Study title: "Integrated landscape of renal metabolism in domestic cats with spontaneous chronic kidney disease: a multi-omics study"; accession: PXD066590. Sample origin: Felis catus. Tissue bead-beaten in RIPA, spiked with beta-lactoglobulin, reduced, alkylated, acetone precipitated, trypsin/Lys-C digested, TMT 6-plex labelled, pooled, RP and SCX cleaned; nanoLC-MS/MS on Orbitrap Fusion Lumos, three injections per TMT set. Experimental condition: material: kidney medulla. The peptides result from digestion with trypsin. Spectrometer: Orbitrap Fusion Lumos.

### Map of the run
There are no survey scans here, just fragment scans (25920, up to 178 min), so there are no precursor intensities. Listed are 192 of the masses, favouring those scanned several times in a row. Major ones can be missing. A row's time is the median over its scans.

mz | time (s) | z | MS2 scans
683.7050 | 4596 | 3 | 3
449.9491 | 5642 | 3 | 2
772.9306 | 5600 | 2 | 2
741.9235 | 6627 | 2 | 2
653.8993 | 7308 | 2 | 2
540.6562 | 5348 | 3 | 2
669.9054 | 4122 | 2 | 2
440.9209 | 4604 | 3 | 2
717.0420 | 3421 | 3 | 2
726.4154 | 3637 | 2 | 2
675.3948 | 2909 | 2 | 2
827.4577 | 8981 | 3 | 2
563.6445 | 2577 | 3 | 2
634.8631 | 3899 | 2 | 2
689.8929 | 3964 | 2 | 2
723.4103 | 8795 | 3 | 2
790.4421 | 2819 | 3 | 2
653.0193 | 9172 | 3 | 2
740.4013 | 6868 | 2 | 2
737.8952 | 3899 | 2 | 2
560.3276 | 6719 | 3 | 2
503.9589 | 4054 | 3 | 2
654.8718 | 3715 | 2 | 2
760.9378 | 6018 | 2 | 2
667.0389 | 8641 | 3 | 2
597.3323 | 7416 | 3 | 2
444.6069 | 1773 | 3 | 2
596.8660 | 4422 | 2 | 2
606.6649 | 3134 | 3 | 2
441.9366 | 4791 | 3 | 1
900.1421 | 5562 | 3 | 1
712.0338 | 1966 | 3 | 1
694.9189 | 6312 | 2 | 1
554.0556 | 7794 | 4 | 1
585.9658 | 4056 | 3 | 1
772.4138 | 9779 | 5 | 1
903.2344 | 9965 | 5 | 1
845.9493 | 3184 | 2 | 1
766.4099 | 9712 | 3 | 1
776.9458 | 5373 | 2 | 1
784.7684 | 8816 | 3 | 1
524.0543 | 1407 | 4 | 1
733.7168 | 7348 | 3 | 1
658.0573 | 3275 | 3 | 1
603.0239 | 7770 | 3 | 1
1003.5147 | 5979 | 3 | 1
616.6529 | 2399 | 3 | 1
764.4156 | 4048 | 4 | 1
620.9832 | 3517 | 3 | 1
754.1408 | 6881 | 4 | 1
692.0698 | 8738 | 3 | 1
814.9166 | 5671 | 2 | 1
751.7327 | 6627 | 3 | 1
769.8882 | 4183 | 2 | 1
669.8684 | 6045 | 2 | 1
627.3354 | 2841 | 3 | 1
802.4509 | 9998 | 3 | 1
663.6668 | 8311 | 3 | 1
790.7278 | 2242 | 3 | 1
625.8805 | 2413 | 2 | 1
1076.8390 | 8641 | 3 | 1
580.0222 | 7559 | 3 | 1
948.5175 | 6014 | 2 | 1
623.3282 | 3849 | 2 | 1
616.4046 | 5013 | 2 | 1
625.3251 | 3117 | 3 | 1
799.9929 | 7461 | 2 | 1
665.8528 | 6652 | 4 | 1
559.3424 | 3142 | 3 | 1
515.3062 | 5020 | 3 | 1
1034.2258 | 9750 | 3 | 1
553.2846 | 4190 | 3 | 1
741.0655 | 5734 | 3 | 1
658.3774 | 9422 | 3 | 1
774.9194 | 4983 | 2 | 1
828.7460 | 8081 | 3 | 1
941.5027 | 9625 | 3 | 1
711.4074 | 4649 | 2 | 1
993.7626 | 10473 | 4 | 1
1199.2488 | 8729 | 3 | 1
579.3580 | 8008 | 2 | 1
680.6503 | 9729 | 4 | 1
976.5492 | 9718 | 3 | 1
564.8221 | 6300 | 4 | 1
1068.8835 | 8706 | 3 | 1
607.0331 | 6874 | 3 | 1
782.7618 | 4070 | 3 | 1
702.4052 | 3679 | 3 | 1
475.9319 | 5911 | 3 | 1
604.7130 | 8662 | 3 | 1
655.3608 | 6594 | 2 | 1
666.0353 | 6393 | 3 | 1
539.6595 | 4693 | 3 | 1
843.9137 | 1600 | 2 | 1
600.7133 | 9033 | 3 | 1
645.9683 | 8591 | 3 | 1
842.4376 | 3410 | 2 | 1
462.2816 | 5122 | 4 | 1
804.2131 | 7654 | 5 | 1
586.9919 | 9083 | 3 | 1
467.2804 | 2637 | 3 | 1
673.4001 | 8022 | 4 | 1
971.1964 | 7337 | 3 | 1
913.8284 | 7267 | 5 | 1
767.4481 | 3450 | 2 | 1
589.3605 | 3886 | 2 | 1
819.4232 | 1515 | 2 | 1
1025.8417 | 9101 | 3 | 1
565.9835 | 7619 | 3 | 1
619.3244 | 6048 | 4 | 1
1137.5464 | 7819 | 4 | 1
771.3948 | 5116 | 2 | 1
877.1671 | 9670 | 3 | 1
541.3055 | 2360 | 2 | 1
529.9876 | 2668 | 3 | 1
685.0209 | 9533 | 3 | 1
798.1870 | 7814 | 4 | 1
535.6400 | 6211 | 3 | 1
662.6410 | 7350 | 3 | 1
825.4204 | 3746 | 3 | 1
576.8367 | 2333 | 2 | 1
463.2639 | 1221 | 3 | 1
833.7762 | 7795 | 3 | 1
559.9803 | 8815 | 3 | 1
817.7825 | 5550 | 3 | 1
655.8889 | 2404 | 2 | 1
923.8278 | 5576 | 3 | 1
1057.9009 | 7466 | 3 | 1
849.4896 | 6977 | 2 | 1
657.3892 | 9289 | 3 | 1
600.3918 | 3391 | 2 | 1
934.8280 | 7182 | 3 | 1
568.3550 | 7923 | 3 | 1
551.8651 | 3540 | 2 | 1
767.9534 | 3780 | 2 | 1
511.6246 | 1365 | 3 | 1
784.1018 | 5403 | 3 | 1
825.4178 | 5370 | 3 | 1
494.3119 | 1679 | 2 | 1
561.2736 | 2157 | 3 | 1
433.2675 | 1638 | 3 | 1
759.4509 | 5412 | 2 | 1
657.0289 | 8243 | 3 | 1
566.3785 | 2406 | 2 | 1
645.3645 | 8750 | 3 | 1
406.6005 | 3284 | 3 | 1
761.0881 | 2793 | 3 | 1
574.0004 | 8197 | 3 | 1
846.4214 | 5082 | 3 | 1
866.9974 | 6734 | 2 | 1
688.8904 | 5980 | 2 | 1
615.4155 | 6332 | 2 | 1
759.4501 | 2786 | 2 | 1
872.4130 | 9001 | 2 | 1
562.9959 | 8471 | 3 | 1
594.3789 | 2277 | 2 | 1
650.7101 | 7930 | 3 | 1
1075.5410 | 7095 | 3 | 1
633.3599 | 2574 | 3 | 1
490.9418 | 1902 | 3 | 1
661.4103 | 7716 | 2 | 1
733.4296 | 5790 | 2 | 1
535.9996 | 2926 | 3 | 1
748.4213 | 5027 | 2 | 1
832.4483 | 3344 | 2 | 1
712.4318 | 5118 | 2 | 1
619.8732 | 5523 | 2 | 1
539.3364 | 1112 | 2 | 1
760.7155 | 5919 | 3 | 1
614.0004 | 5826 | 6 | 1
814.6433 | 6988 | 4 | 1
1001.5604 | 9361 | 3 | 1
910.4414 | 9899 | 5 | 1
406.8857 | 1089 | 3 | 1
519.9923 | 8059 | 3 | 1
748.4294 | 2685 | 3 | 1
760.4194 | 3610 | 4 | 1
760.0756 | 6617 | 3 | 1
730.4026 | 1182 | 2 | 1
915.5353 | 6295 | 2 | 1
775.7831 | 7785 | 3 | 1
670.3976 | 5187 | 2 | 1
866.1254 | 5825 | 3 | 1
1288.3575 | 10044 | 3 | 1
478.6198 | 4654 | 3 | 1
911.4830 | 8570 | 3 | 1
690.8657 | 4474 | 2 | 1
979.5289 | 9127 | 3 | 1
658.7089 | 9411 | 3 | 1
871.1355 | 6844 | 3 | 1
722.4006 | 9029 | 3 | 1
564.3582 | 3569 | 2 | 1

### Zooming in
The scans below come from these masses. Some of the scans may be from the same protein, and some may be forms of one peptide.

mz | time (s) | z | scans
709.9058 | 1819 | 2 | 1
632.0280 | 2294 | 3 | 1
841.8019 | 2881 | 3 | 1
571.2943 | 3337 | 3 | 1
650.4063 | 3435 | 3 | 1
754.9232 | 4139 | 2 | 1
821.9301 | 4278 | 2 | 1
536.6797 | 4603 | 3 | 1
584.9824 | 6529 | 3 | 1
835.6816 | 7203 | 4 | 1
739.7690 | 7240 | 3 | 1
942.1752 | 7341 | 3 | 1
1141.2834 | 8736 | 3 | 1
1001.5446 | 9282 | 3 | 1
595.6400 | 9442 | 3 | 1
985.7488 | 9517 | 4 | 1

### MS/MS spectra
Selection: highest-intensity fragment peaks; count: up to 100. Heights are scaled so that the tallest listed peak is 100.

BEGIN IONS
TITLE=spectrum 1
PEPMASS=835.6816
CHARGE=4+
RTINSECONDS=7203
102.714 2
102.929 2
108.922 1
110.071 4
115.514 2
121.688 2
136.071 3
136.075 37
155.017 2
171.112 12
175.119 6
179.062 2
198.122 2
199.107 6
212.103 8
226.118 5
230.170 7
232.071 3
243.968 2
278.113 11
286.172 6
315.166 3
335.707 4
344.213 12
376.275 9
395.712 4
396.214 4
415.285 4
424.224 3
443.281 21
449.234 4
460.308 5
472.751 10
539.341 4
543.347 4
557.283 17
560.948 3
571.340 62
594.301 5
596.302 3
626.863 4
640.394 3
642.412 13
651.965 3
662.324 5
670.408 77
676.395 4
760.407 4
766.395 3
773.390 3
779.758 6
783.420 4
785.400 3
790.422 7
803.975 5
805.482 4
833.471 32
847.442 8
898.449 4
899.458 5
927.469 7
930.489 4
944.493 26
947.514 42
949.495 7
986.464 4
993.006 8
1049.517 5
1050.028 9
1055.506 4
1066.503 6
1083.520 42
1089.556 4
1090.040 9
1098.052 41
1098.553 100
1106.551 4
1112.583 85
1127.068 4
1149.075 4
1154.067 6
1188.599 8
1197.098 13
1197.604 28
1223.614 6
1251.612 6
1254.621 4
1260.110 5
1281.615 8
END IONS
Identified fragments: y1 +R at 175.119, y4 +QQY at 594.301, y6 +PV at 790.422, y6++ at 395.712, y7 +G at 847.442, y7++ at 424.224, y8 +P at 944.493, y8++ at 472.751, y10 +PA at 1112.583, y13++ +RWD at 785.400, y18++ at 1049.517, y19++ +P at 1098.052, y21++ +PT at 1197.098, b1 +(+229.16)-N at 344.213, b2 +V at 443.281, b3 +Q at 571.340, b4 +V at 670.408, b5 +Y at 833.471, b6 +N at 947.514, y6-NH3 at 773.390, y8-NH3 at 927.469, y21-NH3++ at 1188.599, b6-NH3 at 930.489, a2 at 415.285, a3 at 543.347, a4 at 642.412, a5 at 805.482, internal PT-CO at 171.112, internal PT at 199.107, internal NP at 212.103, internal APG at 226.118, internal YN at 278.113, internal NSL at 315.166, internal DVRW at 557.283, immonium Y at 136.075, whole tag at 230.170, y18++ isotope at 1050.028, y19++ isotope at 1098.553, y21++ isotope at 1197.604
Peptide call: (+229.16)-NVQVYNPTPNSLDVRWDPAPGPVQQYR
P(correct): 0.99
Lower-ranked matches: nothing close

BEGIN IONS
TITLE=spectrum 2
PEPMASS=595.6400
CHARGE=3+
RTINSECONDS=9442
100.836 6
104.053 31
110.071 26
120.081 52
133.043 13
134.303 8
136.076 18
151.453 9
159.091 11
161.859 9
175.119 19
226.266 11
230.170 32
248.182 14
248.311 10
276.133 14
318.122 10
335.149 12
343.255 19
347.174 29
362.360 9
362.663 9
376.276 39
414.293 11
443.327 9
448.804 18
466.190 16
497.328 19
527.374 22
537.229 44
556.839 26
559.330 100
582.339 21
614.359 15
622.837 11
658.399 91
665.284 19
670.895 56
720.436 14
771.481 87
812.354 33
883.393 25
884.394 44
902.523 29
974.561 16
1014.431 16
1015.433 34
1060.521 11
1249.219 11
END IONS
Identified fragments: y1 +R at 175.119, y2 +C(+57.02) at 335.149, y3 +M at 466.190, y4 +A at 537.229, y5 +Q at 665.284, y6 +F at 812.354, y7 +A at 883.393, y8 +M at 1014.431, b1 +(+229.16)-I at 343.255, b3 +TD at 559.330, b4 +V at 658.399, b5 +I at 771.481, b6 +M at 902.523, y2-NH3 at 318.122, internal FQ at 276.133, internal AFQ at 347.174, immonium M at 104.053, immonium F at 120.081, immonium C(cam) at 133.043, whole tag at 230.170
Peptide call: (+229.16)-ITDVIMAFQAMC(+57.02)R
P(correct): 0.99
Lower-ranked matches: nothing close

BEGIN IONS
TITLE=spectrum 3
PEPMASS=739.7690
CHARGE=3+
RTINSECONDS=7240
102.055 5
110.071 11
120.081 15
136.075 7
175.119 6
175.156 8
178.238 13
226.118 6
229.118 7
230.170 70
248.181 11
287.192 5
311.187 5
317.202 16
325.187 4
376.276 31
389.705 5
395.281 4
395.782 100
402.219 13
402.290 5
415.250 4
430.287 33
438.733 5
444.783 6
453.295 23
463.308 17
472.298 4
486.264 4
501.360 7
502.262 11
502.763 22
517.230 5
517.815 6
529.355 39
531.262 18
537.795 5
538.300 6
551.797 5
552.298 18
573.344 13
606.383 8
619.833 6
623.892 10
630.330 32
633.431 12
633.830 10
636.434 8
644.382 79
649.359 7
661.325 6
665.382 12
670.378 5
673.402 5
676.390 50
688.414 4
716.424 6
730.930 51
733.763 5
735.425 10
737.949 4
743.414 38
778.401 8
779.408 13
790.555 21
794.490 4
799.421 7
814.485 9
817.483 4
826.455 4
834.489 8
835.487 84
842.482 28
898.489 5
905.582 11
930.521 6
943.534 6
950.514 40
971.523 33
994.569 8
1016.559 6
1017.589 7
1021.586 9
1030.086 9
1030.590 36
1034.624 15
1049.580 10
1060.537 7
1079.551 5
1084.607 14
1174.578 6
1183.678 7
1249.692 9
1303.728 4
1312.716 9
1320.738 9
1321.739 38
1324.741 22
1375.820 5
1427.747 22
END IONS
Identified fragments: y1 +K(+229.16) at 376.276, y3 +GK(+229.16) at 790.555, y3++ at 395.782, y4 +N(+0.98) at 905.582, y4++ at 453.295, y5 +E at 1034.624, y5++ at 517.815, y7++ +LV at 623.892, y8 +E at 1375.820, y8++ at 688.414, y9++ +V at 737.949, y10++ +I at 794.490, b1 +(+229.16)-G at 287.192, b2 +D at 402.219, b3 +E at 531.262, b4 +V at 630.330, b5 +I at 743.414, b6 +V at 842.482, b7 +E at 971.523, b8 +L at 1084.607, b9 +V at 1183.678, b10 +E at 1312.716, b11 +N(+0.98) at 1427.747, y4-NH3++ at 444.783, y5-NH3 at 1017.589, a6 at 814.485, a7 at 943.534, prec-H2O+++ at 733.763, immonium E at 102.055, whole tag at 230.170
Peptide call: (+229.16)-GDEVIVELVEN(+0.98)GK(+229.16)K(+229.16)
P(correct): 0.99
Lower-ranked matches: nothing close

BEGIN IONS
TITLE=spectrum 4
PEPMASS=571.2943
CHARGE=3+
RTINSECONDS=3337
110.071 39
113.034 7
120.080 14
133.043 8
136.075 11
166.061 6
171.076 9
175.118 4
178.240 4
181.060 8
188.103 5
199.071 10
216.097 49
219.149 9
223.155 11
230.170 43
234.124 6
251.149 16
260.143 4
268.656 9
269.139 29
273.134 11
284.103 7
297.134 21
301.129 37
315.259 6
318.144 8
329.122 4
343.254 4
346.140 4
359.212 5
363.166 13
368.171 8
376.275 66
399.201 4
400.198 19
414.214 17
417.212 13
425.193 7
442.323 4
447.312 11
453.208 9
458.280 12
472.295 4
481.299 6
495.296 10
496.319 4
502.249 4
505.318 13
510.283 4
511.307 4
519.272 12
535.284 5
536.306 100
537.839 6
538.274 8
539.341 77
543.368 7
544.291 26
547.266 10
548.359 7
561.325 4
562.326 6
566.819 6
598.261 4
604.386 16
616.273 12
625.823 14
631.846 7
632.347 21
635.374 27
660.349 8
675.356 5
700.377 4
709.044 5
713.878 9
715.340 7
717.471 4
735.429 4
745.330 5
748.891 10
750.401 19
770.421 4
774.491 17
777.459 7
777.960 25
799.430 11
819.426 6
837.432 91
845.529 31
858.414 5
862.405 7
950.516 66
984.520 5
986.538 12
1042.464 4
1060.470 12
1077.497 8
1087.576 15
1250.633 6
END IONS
Identified fragments: y1 +K(+229.16) at 376.275, y2 +C(+57.02) at 536.306, y2++ at 268.656, y3 +V at 635.374, y4 +D at 750.401, y5 +S at 837.432, y6 +L at 950.516, y7 +H at 1087.576, y7++ at 544.291, y8 +Y at 1250.633, y8++ at 625.823, y9++ +V at 675.356, y10++ +F at 748.891, b2 +TN at 216.097, b3 +F at 363.166, b9 at 1077.497, y2-NH3++ at 260.143, y5-H2O at 819.426, y7-H2O++ at 535.284, b2-NH3 at 199.071, b3-NH3 at 346.140, b6-NH3 at 745.330, b7-NH3 at 858.414, b9-NH3 at 1060.470, a2 at 188.103, internal HL-CO at 223.155, internal HL at 251.149, internal YH-CO at 273.134, internal YH at 301.129, internal VYH at 400.198, internal YHL at 414.214, internal HLSD at 453.208, internal FVYH at 547.266, immonium H at 110.071, immonium F at 120.080, immonium C(cam) at 133.043, immonium Y at 136.075, whole tag at 230.170
Peptide call: TNFVYHLSDVC(+57.02)K(+229.16)
P(correct): 0.99
Lower-ranked matches: nothing close

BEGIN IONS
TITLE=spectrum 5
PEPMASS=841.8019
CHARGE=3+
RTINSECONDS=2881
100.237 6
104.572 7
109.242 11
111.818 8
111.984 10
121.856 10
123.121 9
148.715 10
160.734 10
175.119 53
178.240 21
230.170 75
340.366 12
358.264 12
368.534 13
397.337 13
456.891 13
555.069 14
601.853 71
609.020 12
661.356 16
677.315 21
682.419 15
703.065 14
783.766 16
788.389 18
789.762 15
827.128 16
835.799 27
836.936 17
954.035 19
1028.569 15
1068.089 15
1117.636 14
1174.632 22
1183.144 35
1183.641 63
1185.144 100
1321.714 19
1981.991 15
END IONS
Identified fragments: y1 +R at 175.119, y8++ at 601.853, y12++ at 836.936, b7 at 1321.714, b7++ at 661.356, b10++ +VK(+229.16)E at 954.035, b12++ +VE at 1068.089, b13++ +V at 1117.636, prec-H2O+++ at 835.799, whole tag at 230.170
Peptide call: (+229.16)-YK(+229.16)TPEEDVK(+229.16)EVEVDR
P(correct): 0.90
Lower-ranked matches: nothing close

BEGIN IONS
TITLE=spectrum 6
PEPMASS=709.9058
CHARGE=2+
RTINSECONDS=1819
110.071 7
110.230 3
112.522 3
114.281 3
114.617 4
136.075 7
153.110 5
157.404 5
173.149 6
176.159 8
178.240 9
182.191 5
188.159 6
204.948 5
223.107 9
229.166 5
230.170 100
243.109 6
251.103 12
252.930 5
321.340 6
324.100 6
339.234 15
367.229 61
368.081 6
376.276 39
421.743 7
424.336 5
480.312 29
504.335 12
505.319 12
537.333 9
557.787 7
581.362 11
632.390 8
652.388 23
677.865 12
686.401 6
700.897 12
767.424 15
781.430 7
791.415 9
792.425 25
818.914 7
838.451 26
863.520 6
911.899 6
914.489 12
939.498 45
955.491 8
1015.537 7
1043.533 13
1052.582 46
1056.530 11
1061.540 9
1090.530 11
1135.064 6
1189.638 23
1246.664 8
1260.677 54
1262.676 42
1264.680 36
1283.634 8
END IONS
Identified fragments: y1 +K(+229.16) at 376.276, y2 +E at 505.319, y3 +F at 652.388, y4 +E at 781.430, y5 +G at 838.451, y6 +T at 939.498, y7 +L at 1052.582, b1 +(+229.16)-H at 367.229, b2 +L at 480.312, b3 +T at 581.362, b5 +GE at 767.424, b6 +F at 914.489, b7 +E at 1043.533, a1 at 339.234, a7 at 1015.537, prec-H2O++ at 700.897, immonium H at 110.071, whole tag at 230.170
Peptide call: (+229.16)-HLTGEFEK(+229.16)
P(correct): 0.99
Lower-ranked matches: nothing close

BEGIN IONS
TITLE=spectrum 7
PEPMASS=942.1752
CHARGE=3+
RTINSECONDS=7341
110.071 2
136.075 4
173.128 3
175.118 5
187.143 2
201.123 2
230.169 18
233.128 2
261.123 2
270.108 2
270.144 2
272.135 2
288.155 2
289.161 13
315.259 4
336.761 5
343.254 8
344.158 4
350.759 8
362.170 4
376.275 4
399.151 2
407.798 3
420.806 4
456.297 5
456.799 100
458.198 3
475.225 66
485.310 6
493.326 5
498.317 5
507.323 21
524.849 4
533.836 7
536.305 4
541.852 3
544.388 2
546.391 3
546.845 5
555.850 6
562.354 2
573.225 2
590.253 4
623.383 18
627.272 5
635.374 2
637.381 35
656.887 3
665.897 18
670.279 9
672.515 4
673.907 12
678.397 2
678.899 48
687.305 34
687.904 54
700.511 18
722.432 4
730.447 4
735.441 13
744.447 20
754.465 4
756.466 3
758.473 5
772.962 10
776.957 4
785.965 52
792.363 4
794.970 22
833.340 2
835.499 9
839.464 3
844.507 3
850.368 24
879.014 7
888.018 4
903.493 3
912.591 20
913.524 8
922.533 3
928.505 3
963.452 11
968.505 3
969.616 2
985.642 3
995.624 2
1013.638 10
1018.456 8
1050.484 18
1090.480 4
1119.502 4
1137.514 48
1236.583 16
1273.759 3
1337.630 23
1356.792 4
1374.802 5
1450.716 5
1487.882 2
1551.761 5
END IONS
Identified fragments: y1 +R at 175.118, y3 +GG at 289.161, y5 +GE at 475.225, y6 +D at 590.253, y7 +P at 687.305, y7++ at 344.158, y8 +Y at 850.368, y9 +L at 963.452, y10 +S at 1050.484, y11 +S at 1137.514, y12 +V at 1236.583, y13 +T at 1337.630, y14 +I at 1450.716, y15 +T at 1551.761, b1 +(+229.16)-L at 343.254, b2 +K(+229.16) at 700.511, b2++ at 350.759, b4 +PD at 912.591, b4++ at 456.799, b5 +T at 1013.638, b5++ at 507.323, b6++ +P at 555.850, b7 +Y at 1273.759, b7++ at 637.381, b8 +T at 1374.802, b8++ at 687.904, b9 +I at 1487.882, b9++ at 744.447, b10++ +T at 794.970, b11++ +V at 844.507, b12++ +S at 888.018, y3-NH3 at 272.135, y5-NH3 at 458.198, y6-NH3 at 573.225, y7-NH3 at 670.279, y8-NH3 at 833.340, y11-H2O at 1119.502, b5-H2O at 995.624, b5-H2O++ at 498.317, b6-H2O++ at 546.845, b8-H2O at 1356.792, b8-H2O++ at 678.899, b9-H2O++ at 735.441, b10-H2O++ at 785.965, b11-H2O++ at 835.499, b12-H2O++ at 879.014, b13-H2O++ at 922.533, a1 at 315.259, a2 at 672.515, a5 at 985.642, internal TV-CO at 173.128, internal TV at 201.123, internal PY-CO at 233.128, internal PY at 261.123, internal PDG at 270.108, internal TVS-H2O at 270.144, internal TVS at 288.155, internal TPY at 362.170, internal PDGE at 399.151, immonium Y at 136.075, whole tag at 230.169
Peptide call: (+229.16)-LK(+229.16)PDTPYTITVSSLYPDGEGGR
P(correct): 0.99
Lower-ranked matches: nothing close

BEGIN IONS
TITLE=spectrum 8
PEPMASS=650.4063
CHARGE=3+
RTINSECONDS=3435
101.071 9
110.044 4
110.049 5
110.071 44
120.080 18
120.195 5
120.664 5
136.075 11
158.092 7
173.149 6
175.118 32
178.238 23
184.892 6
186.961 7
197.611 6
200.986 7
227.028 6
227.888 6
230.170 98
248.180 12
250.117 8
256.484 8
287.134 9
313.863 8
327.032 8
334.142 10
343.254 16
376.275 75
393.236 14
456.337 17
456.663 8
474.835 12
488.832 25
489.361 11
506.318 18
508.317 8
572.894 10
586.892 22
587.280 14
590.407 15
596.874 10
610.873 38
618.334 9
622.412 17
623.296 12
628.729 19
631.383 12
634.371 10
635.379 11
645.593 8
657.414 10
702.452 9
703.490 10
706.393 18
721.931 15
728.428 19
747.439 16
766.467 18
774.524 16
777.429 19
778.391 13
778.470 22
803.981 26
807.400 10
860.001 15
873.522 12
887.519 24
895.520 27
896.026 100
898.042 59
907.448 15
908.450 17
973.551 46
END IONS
Identified fragments: y1 +K(+229.16) at 376.275, y5 at 706.393, y6 +A at 777.429, y8 +PV at 973.551, y10++ +YK(+229.16) at 747.439, y11++ +I at 803.981, b1 +(+229.16)-I at 343.254, b2 +I at 456.337, b4++ +YK(+229.16) at 488.832, b6++ +PV at 586.892, b7++ +A at 622.412, b11-H2O++ at 778.470, immonium Y at 136.075, whole tag at 230.170
Peptide call: (+229.16)-IIYK(+229.16)PVAGGESK(+229.16)
P(correct): 0.99
Lower-ranked matches: nothing close

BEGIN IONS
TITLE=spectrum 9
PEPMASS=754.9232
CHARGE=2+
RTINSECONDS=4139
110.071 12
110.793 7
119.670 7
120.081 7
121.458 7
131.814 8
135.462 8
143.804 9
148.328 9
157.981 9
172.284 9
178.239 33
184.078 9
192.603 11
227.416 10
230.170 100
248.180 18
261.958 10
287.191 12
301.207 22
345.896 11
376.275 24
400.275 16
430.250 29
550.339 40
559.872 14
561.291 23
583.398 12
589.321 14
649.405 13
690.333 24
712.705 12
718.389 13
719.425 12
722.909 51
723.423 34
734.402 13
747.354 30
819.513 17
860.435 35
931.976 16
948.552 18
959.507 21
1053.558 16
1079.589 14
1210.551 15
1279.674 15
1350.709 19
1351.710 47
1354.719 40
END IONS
Identified fragments: y1 +K(+229.16) at 376.275, y3 +SS at 550.339, y4 +V at 649.405, y6 +GL at 819.513, y7 +E at 948.552, y8 +M at 1079.589, b1 +(+229.16)-A at 301.207, b2 +E at 430.250, b3 +M at 561.291, b4 +E at 690.333, b5 +G at 747.354, b6 +L at 860.435, b7 +V at 959.507, whole tag at 230.170
Peptide call: (+229.16)-AEMEGLVSSK(+229.16)
P(correct): 0.99
Lower-ranked matches: nothing close

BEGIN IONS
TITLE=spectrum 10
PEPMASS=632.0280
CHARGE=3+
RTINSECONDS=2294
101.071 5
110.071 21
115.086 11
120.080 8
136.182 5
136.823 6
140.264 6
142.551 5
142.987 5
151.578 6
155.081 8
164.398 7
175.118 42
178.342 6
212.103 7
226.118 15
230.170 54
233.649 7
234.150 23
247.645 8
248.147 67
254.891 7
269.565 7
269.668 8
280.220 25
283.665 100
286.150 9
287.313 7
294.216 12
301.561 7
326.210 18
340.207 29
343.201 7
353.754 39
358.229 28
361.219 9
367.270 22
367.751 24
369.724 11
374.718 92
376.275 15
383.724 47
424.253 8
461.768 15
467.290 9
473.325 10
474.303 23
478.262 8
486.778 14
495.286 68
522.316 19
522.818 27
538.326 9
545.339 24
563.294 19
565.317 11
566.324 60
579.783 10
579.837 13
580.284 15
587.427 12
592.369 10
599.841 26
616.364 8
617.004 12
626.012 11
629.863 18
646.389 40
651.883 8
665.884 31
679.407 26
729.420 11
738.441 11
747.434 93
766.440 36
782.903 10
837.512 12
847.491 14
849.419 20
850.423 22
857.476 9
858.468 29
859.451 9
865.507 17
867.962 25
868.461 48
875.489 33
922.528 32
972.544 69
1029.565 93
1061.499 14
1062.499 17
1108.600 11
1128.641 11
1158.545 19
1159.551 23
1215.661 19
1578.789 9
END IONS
Identified fragments: y1 +R at 175.118, y3 +SV at 361.219, y4 +L at 474.303, y5 +A at 545.339, y6 +T at 646.389, y7 +T at 747.434, y8 +Q at 875.489, y9 +P at 972.544, y9++ at 486.778, y10 +G at 1029.565, y11 +V at 1128.641, y12 +S at 1215.661, b1 +(+229.16)-Q at 358.229, b2 +H at 495.286, b2++ at 248.147, b3 +A at 566.324, b3++ at 283.665, b4 +L at 679.407, b4++ at 340.207, b5 +S at 766.440, b5++ at 383.724, b6 +V at 865.507, b7 +G at 922.528, b7++ at 461.768, y7-H2O at 729.420, y8-H2O at 857.476, y8-NH3 at 858.468, b2-NH3 at 478.262, b5-H2O++ at 374.718, b6-H2O at 847.491, b6-H2O++ at 424.253, b9-H2O++ at 565.317, a2 at 467.290, a3 at 538.326, a5 at 738.441, a6 at 837.512, internal GP at 155.081, internal PQ at 226.118, immonium Q at 101.071, immonium H at 110.071, whole tag at 230.170
Peptide call: (+229.16)-QHALSVGPQTTALSVR
P(correct): 0.99
Lower-ranked matches: nothing close

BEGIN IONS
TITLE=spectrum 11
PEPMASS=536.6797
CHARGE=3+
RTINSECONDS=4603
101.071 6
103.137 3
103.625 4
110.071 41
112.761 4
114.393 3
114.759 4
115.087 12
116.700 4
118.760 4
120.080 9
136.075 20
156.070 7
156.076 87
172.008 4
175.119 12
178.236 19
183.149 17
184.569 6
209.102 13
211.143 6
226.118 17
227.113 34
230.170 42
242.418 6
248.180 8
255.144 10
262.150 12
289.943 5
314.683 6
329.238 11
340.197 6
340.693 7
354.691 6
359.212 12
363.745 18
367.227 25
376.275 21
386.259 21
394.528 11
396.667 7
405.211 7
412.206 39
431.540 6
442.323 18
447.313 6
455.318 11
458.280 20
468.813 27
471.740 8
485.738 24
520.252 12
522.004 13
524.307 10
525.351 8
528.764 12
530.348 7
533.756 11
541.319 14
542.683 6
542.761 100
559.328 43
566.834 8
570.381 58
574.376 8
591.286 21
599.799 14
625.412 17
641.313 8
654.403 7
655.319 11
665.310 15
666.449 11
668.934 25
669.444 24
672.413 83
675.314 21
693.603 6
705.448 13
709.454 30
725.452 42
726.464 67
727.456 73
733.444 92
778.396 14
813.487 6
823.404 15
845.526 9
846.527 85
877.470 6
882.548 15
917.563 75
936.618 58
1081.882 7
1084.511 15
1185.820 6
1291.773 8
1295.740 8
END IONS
Identified fragments: y1 +R at 175.119, y4++ +PK(+229.16)P at 363.745, y6 +PL at 936.618, y6++ at 468.813, y7++ +L at 525.351, y9++ +VT at 625.412, b1 +(+229.16)-E at 359.212, b2 +V at 458.280, b3 +T at 559.328, b4 +L at 672.413, b6 +PL at 882.548, b8++ +PK(+229.16) at 668.934, y2-NH3 at 255.144, y4-NH3 at 709.454, b3-H2O at 541.319, b4-H2O at 654.403, whole tag at 230.170
Peptide call: (+229.16)-EVTLPLPK(+229.16)PR
P(correct): 0.99
Lower-ranked matches: nothing close

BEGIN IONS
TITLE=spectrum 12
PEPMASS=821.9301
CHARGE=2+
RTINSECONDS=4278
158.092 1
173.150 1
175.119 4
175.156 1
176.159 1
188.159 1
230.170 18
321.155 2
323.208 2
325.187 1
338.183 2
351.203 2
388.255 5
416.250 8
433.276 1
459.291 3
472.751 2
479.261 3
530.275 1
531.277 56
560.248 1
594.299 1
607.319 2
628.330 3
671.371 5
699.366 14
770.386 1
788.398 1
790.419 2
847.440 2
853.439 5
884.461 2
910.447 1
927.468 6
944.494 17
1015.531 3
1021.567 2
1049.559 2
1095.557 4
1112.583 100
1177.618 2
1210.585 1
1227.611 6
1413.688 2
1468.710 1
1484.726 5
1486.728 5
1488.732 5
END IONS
Against scan 1, this peptide measures about 1696.85 Da lighter. Recurring here: scan 1's y1, y4, y6, y7, y8, y8++ and y10.
Identified fragments: y1 +R at 175.119, y2 +Y at 338.183, y4 +QQ at 594.299, y6 +PV at 790.419, y7 +G at 847.440, y8 +P at 944.494, y8++ at 472.751, y9 +A at 1015.531, y10 +P at 1112.583, y11 +D at 1227.611, b1 +(+229.16)-W at 416.250, b2 +D at 531.277, b3 +P at 628.330, b4 +A at 699.366, b6 +PG at 853.439, b8 +PV at 1049.559, b9 +Q at 1177.618, y1-NH3 at 158.092, y2-NH3 at 321.155, y8-NH3 at 927.468, y10-NH3 at 1095.557, y11-NH3 at 1210.585, a1 at 388.255, a4 at 671.371, a8 at 1021.567, internal PVQ at 325.187, internal PGPV at 351.203, internal PGPVQ at 479.261, internal PGPVQQ at 607.319, whole tag at 230.170
Peptide call: (+229.16)-WDPAPGPVQQYR
P(correct): 0.99
Lower-ranked matches: nothing close

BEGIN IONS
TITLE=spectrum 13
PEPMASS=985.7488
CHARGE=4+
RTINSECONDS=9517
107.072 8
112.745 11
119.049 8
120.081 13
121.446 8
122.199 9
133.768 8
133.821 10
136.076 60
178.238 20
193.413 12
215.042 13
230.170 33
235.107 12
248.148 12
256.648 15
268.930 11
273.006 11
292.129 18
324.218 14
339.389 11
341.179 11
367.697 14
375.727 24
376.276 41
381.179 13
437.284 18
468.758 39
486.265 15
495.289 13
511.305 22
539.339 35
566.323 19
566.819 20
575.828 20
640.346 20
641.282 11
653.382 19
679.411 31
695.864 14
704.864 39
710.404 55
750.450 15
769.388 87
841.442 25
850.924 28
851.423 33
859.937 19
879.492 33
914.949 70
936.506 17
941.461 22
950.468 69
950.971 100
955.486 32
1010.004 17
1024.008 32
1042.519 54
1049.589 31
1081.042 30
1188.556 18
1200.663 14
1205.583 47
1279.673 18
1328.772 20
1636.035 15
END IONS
Identified fragments: y1 +K(+229.16) at 376.276, y2 +Y at 539.339, y3 +N at 653.382, y4 +G at 710.404, y5 +M at 841.442, y6 +N at 955.486, y7 +S at 1042.519, y8 +Y at 1205.583, b2 +(+229.16)-QH at 495.289, b2++ at 248.148, b3 +A at 566.323, b4 +L at 679.411, b5 +A at 750.450, b5++ at 375.727, b6 +E at 879.492, b7 +G at 936.506, b7++ at 468.758, b8 +L at 1049.589, b9++ +T at 575.828, b10 +E at 1279.673, b10++ at 640.346, b11++ +E at 704.864, b12++ +E at 769.388, b13++ +Y at 850.924, b14++ +Q at 914.949, b15++ +A at 950.468, b16++ +F at 1024.008, y8-NH3 at 1188.556, b9-H2O++ at 566.819, b11-H2O++ at 695.864, b15-H2O++ at 941.461, internal YA at 235.107, internal YQ at 292.129, immonium F at 120.081, immonium Y at 136.076, whole tag at 230.170, b13++ isotope at 851.423, b15++ isotope at 950.971
Peptide call: (+229.16)-QHALAEGLTEEEYQAFLVYAAGIYSNMGNYK(+229.16) isolated at M+1
P(correct): 0.99
Lower-ranked matches: nothing close

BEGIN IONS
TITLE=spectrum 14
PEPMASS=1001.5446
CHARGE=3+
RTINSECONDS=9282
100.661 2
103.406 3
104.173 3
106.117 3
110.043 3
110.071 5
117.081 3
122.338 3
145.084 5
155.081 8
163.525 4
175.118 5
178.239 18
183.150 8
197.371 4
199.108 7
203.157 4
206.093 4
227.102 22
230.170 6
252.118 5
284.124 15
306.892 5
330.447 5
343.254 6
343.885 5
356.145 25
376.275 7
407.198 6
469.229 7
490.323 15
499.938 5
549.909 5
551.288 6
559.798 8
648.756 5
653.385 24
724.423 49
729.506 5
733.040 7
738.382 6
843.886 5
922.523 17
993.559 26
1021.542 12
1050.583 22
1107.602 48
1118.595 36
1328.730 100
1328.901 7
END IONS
Identified fragments: y1 +R at 175.118, y9 at 1021.542, y10 +P at 1118.595, y10++ at 559.798, y12 +PI at 1328.730, b1 +(+229.16)-L at 343.254, b2 +F at 490.323, b3 +Y at 653.385, b4 +A at 724.423, b6 +PT at 922.523, b7 +A at 993.559, b8 +G at 1050.583, b9 +G at 1107.602, y10-NH3++ at 551.288, internal GP at 155.081, internal PT at 199.108, internal PE at 227.102, internal GPE at 284.124, internal PEE at 356.145, internal PEEL at 469.229, whole tag at 230.170
Peptide call: (+229.16)-LFYAPTAGGPEELVPIPGNTNYAILR
P(correct): 0.90
Lower-ranked matches: nothing close

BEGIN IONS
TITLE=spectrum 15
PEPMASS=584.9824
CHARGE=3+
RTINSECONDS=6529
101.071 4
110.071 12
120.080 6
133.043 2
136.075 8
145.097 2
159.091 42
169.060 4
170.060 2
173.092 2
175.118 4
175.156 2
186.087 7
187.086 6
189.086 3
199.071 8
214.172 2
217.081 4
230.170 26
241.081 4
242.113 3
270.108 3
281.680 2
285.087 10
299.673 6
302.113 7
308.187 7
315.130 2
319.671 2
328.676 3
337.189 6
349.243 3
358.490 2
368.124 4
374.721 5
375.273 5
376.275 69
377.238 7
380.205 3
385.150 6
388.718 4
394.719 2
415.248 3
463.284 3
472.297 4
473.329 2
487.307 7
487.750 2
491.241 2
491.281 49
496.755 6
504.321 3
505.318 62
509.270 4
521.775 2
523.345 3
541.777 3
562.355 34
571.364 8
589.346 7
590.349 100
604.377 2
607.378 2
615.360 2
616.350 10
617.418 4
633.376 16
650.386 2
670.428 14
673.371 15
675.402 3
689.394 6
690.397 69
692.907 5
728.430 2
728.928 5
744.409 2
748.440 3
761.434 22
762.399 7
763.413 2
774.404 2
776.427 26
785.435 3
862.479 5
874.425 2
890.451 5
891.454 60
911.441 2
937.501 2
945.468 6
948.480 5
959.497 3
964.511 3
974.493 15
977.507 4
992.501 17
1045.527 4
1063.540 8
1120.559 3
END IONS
Identified fragments: y1 +K(+229.16) at 376.275, y2 +E at 505.318, y3 +Q at 633.376, y4 +G at 690.397, y5 +A at 761.434, y6 +T at 862.479, y7 +D at 977.507, b1 +(+229.16)-F at 377.238, b2 +N at 491.281, b3 +V at 590.349, b4 +W at 776.427, b5 +D at 891.454, b6 +T at 992.501, b7 +A at 1063.540, b8 +G at 1120.559, y2-H2O at 487.307, y3-H2O at 615.360, y3-NH3 at 616.350, y3-H2O++ at 308.187, y4-NH3 at 673.371, y4-NH3++ at 337.189, y5-NH3 at 744.409, y7-H2O at 959.497, b5-NH3 at 874.425, b6-H2O at 974.493, b7-H2O at 1045.527, a1 at 349.243, a2 at 463.284, a3 at 562.355, a6 at 964.511, internal TA-CO at 145.097, internal TA at 173.092, internal GQ at 186.087, internal DT-CO at 189.086, internal DT-H2O at 199.071, internal DT at 217.081, internal WD at 302.113, internal GQE at 315.130, immonium Q at 101.071, immonium F at 120.080, immonium W at 159.091, whole tag at 230.170
Peptide call: (+229.16)-FNVWDTAGQEK(+229.16)
P(correct): 0.99
Lower-ranked matches: nothing close

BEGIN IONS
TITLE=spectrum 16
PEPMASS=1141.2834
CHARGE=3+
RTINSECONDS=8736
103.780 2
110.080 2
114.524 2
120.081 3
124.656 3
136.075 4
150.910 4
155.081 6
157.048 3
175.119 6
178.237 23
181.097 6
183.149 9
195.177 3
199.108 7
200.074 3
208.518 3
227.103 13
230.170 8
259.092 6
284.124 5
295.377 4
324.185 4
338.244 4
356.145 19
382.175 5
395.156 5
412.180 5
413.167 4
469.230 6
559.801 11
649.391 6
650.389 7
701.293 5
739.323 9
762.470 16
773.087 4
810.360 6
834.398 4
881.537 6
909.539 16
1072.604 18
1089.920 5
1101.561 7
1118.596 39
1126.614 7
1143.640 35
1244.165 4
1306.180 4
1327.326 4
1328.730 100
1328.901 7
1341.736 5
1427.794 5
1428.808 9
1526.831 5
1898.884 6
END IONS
Compared with scan 14, this peptide measures about 419.22 Da heavier. Shared peaks include that scan's y1, y10, y10++ and y12. Moved by the same mass: that scan's b1 to 762.470 (b4 here), b2 to 909.539 (b5 here), b3 to 1072.604 (b6 here), b4 to 1143.640 (b7 here), b6 to 1341.736 (b9 here).
Identified fragments: y1 +R at 175.119, y10 at 1118.596, y10++ at 559.801, y12 +PI at 1328.730, y13 +V at 1427.794, b3 +QYK(+229.16) at 649.391, b4 +L at 762.470, b5 +F at 909.539, b6 +Y at 1072.604, b7 +A at 1143.640, b9 +PT at 1341.736, b12 +AGG at 1526.831, y10-NH3 at 1101.561, b7-NH3 at 1126.614, internal GP at 155.081, internal PT-H2O at 181.097, internal PT at 199.108, internal PE at 227.103, internal EE at 259.092, internal GPE at 284.124, internal PEE at 356.145, internal FYA at 382.175, internal GPEE at 413.167, internal PEEL at 469.230, immonium F at 120.081, immonium Y at 136.075, whole tag at 230.170
Peptide call: QYK(+229.16)LFYAPTAGGPEELVPIPGNTNYAILR
P(correct): 0.90
Lower-ranked matches: nothing close

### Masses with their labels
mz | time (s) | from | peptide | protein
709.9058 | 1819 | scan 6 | (+229.16)-HLTGEFEK(+229.16) | GTP-binding nuclear protein Ran (A0ABI7ZWK2)
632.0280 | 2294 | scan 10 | (+229.16)-QHALSVGPQTTALSVR | COL12A1
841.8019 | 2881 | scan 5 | (+229.16)-YK(+229.16)TPEEDVK(+229.16)EVEVDR | COL12A1
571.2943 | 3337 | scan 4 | TNFVYHLSDVC(+57.02)K(+229.16) | AK6
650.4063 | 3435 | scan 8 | (+229.16)-IIYK(+229.16)PVAGGESK(+229.16) | COL12A1
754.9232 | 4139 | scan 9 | (+229.16)-AEMEGLVSSK(+229.16) | MYH11
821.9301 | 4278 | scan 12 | (+229.16)-WDPAPGPVQQYR | COL12A1
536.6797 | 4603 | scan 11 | (+229.16)-EVTLPLPK(+229.16)PR | COL12A1
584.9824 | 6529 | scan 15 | (+229.16)-FNVWDTAGQEK(+229.16) | GTP-binding nuclear protein Ran (A0ABI7ZWK2)
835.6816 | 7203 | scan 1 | (+229.16)-NVQVYNPTPNSLDVRWDPAPGPVQQYR | COL12A1
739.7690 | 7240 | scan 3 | (+229.16)-GDEVIVELVEN(+0.98)GK(+229.16)K(+229.16) | MYH11
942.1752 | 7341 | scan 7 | (+229.16)-LK(+229.16)PDTPYTITVSSLYPDGEGGR | COL12A1
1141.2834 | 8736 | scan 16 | QYK(+229.16)LFYAPTAGGPEELVPIPGNTNYAILR | COL12A1
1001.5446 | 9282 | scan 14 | (+229.16)-LFYAPTAGGPEELVPIPGNTNYAILR | COL12A1
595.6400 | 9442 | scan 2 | (+229.16)-ITDVIMAFQAMC(+57.02)R | MYH11
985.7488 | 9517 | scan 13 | (+229.16)-QHALAEGLTEEEYQAFLVYAAGIYSNMGNYK(+229.16) isolated at M+1 | P3H1

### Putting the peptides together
- Scans 1, 5, 7, 8, 10, 11, 12, 14 and 16: 9 peptides of Collagen type XII alpha 1 chain (COL12A1, A0ABI7XGY5). These scans cover residues 377-392, 755-766, 1561-1570, 1600-1614, 1812-1833, 1872-1900 and 1938-1964 of its 3062 residues.
- Scans 2, 3 and 9: 3 peptides of Myosin heavy chain 11 (MYH11, A0ABI7XPR3). These scans cover residues 55-68, 786-798 and 1511-1520 of its 1972 residues.
- Scans 6 and 15: 2 peptides of GTP-binding nuclear protein Ran (A0ABI7ZWK2). These scans cover residues 396-403 and 427-437 of its 567 residues.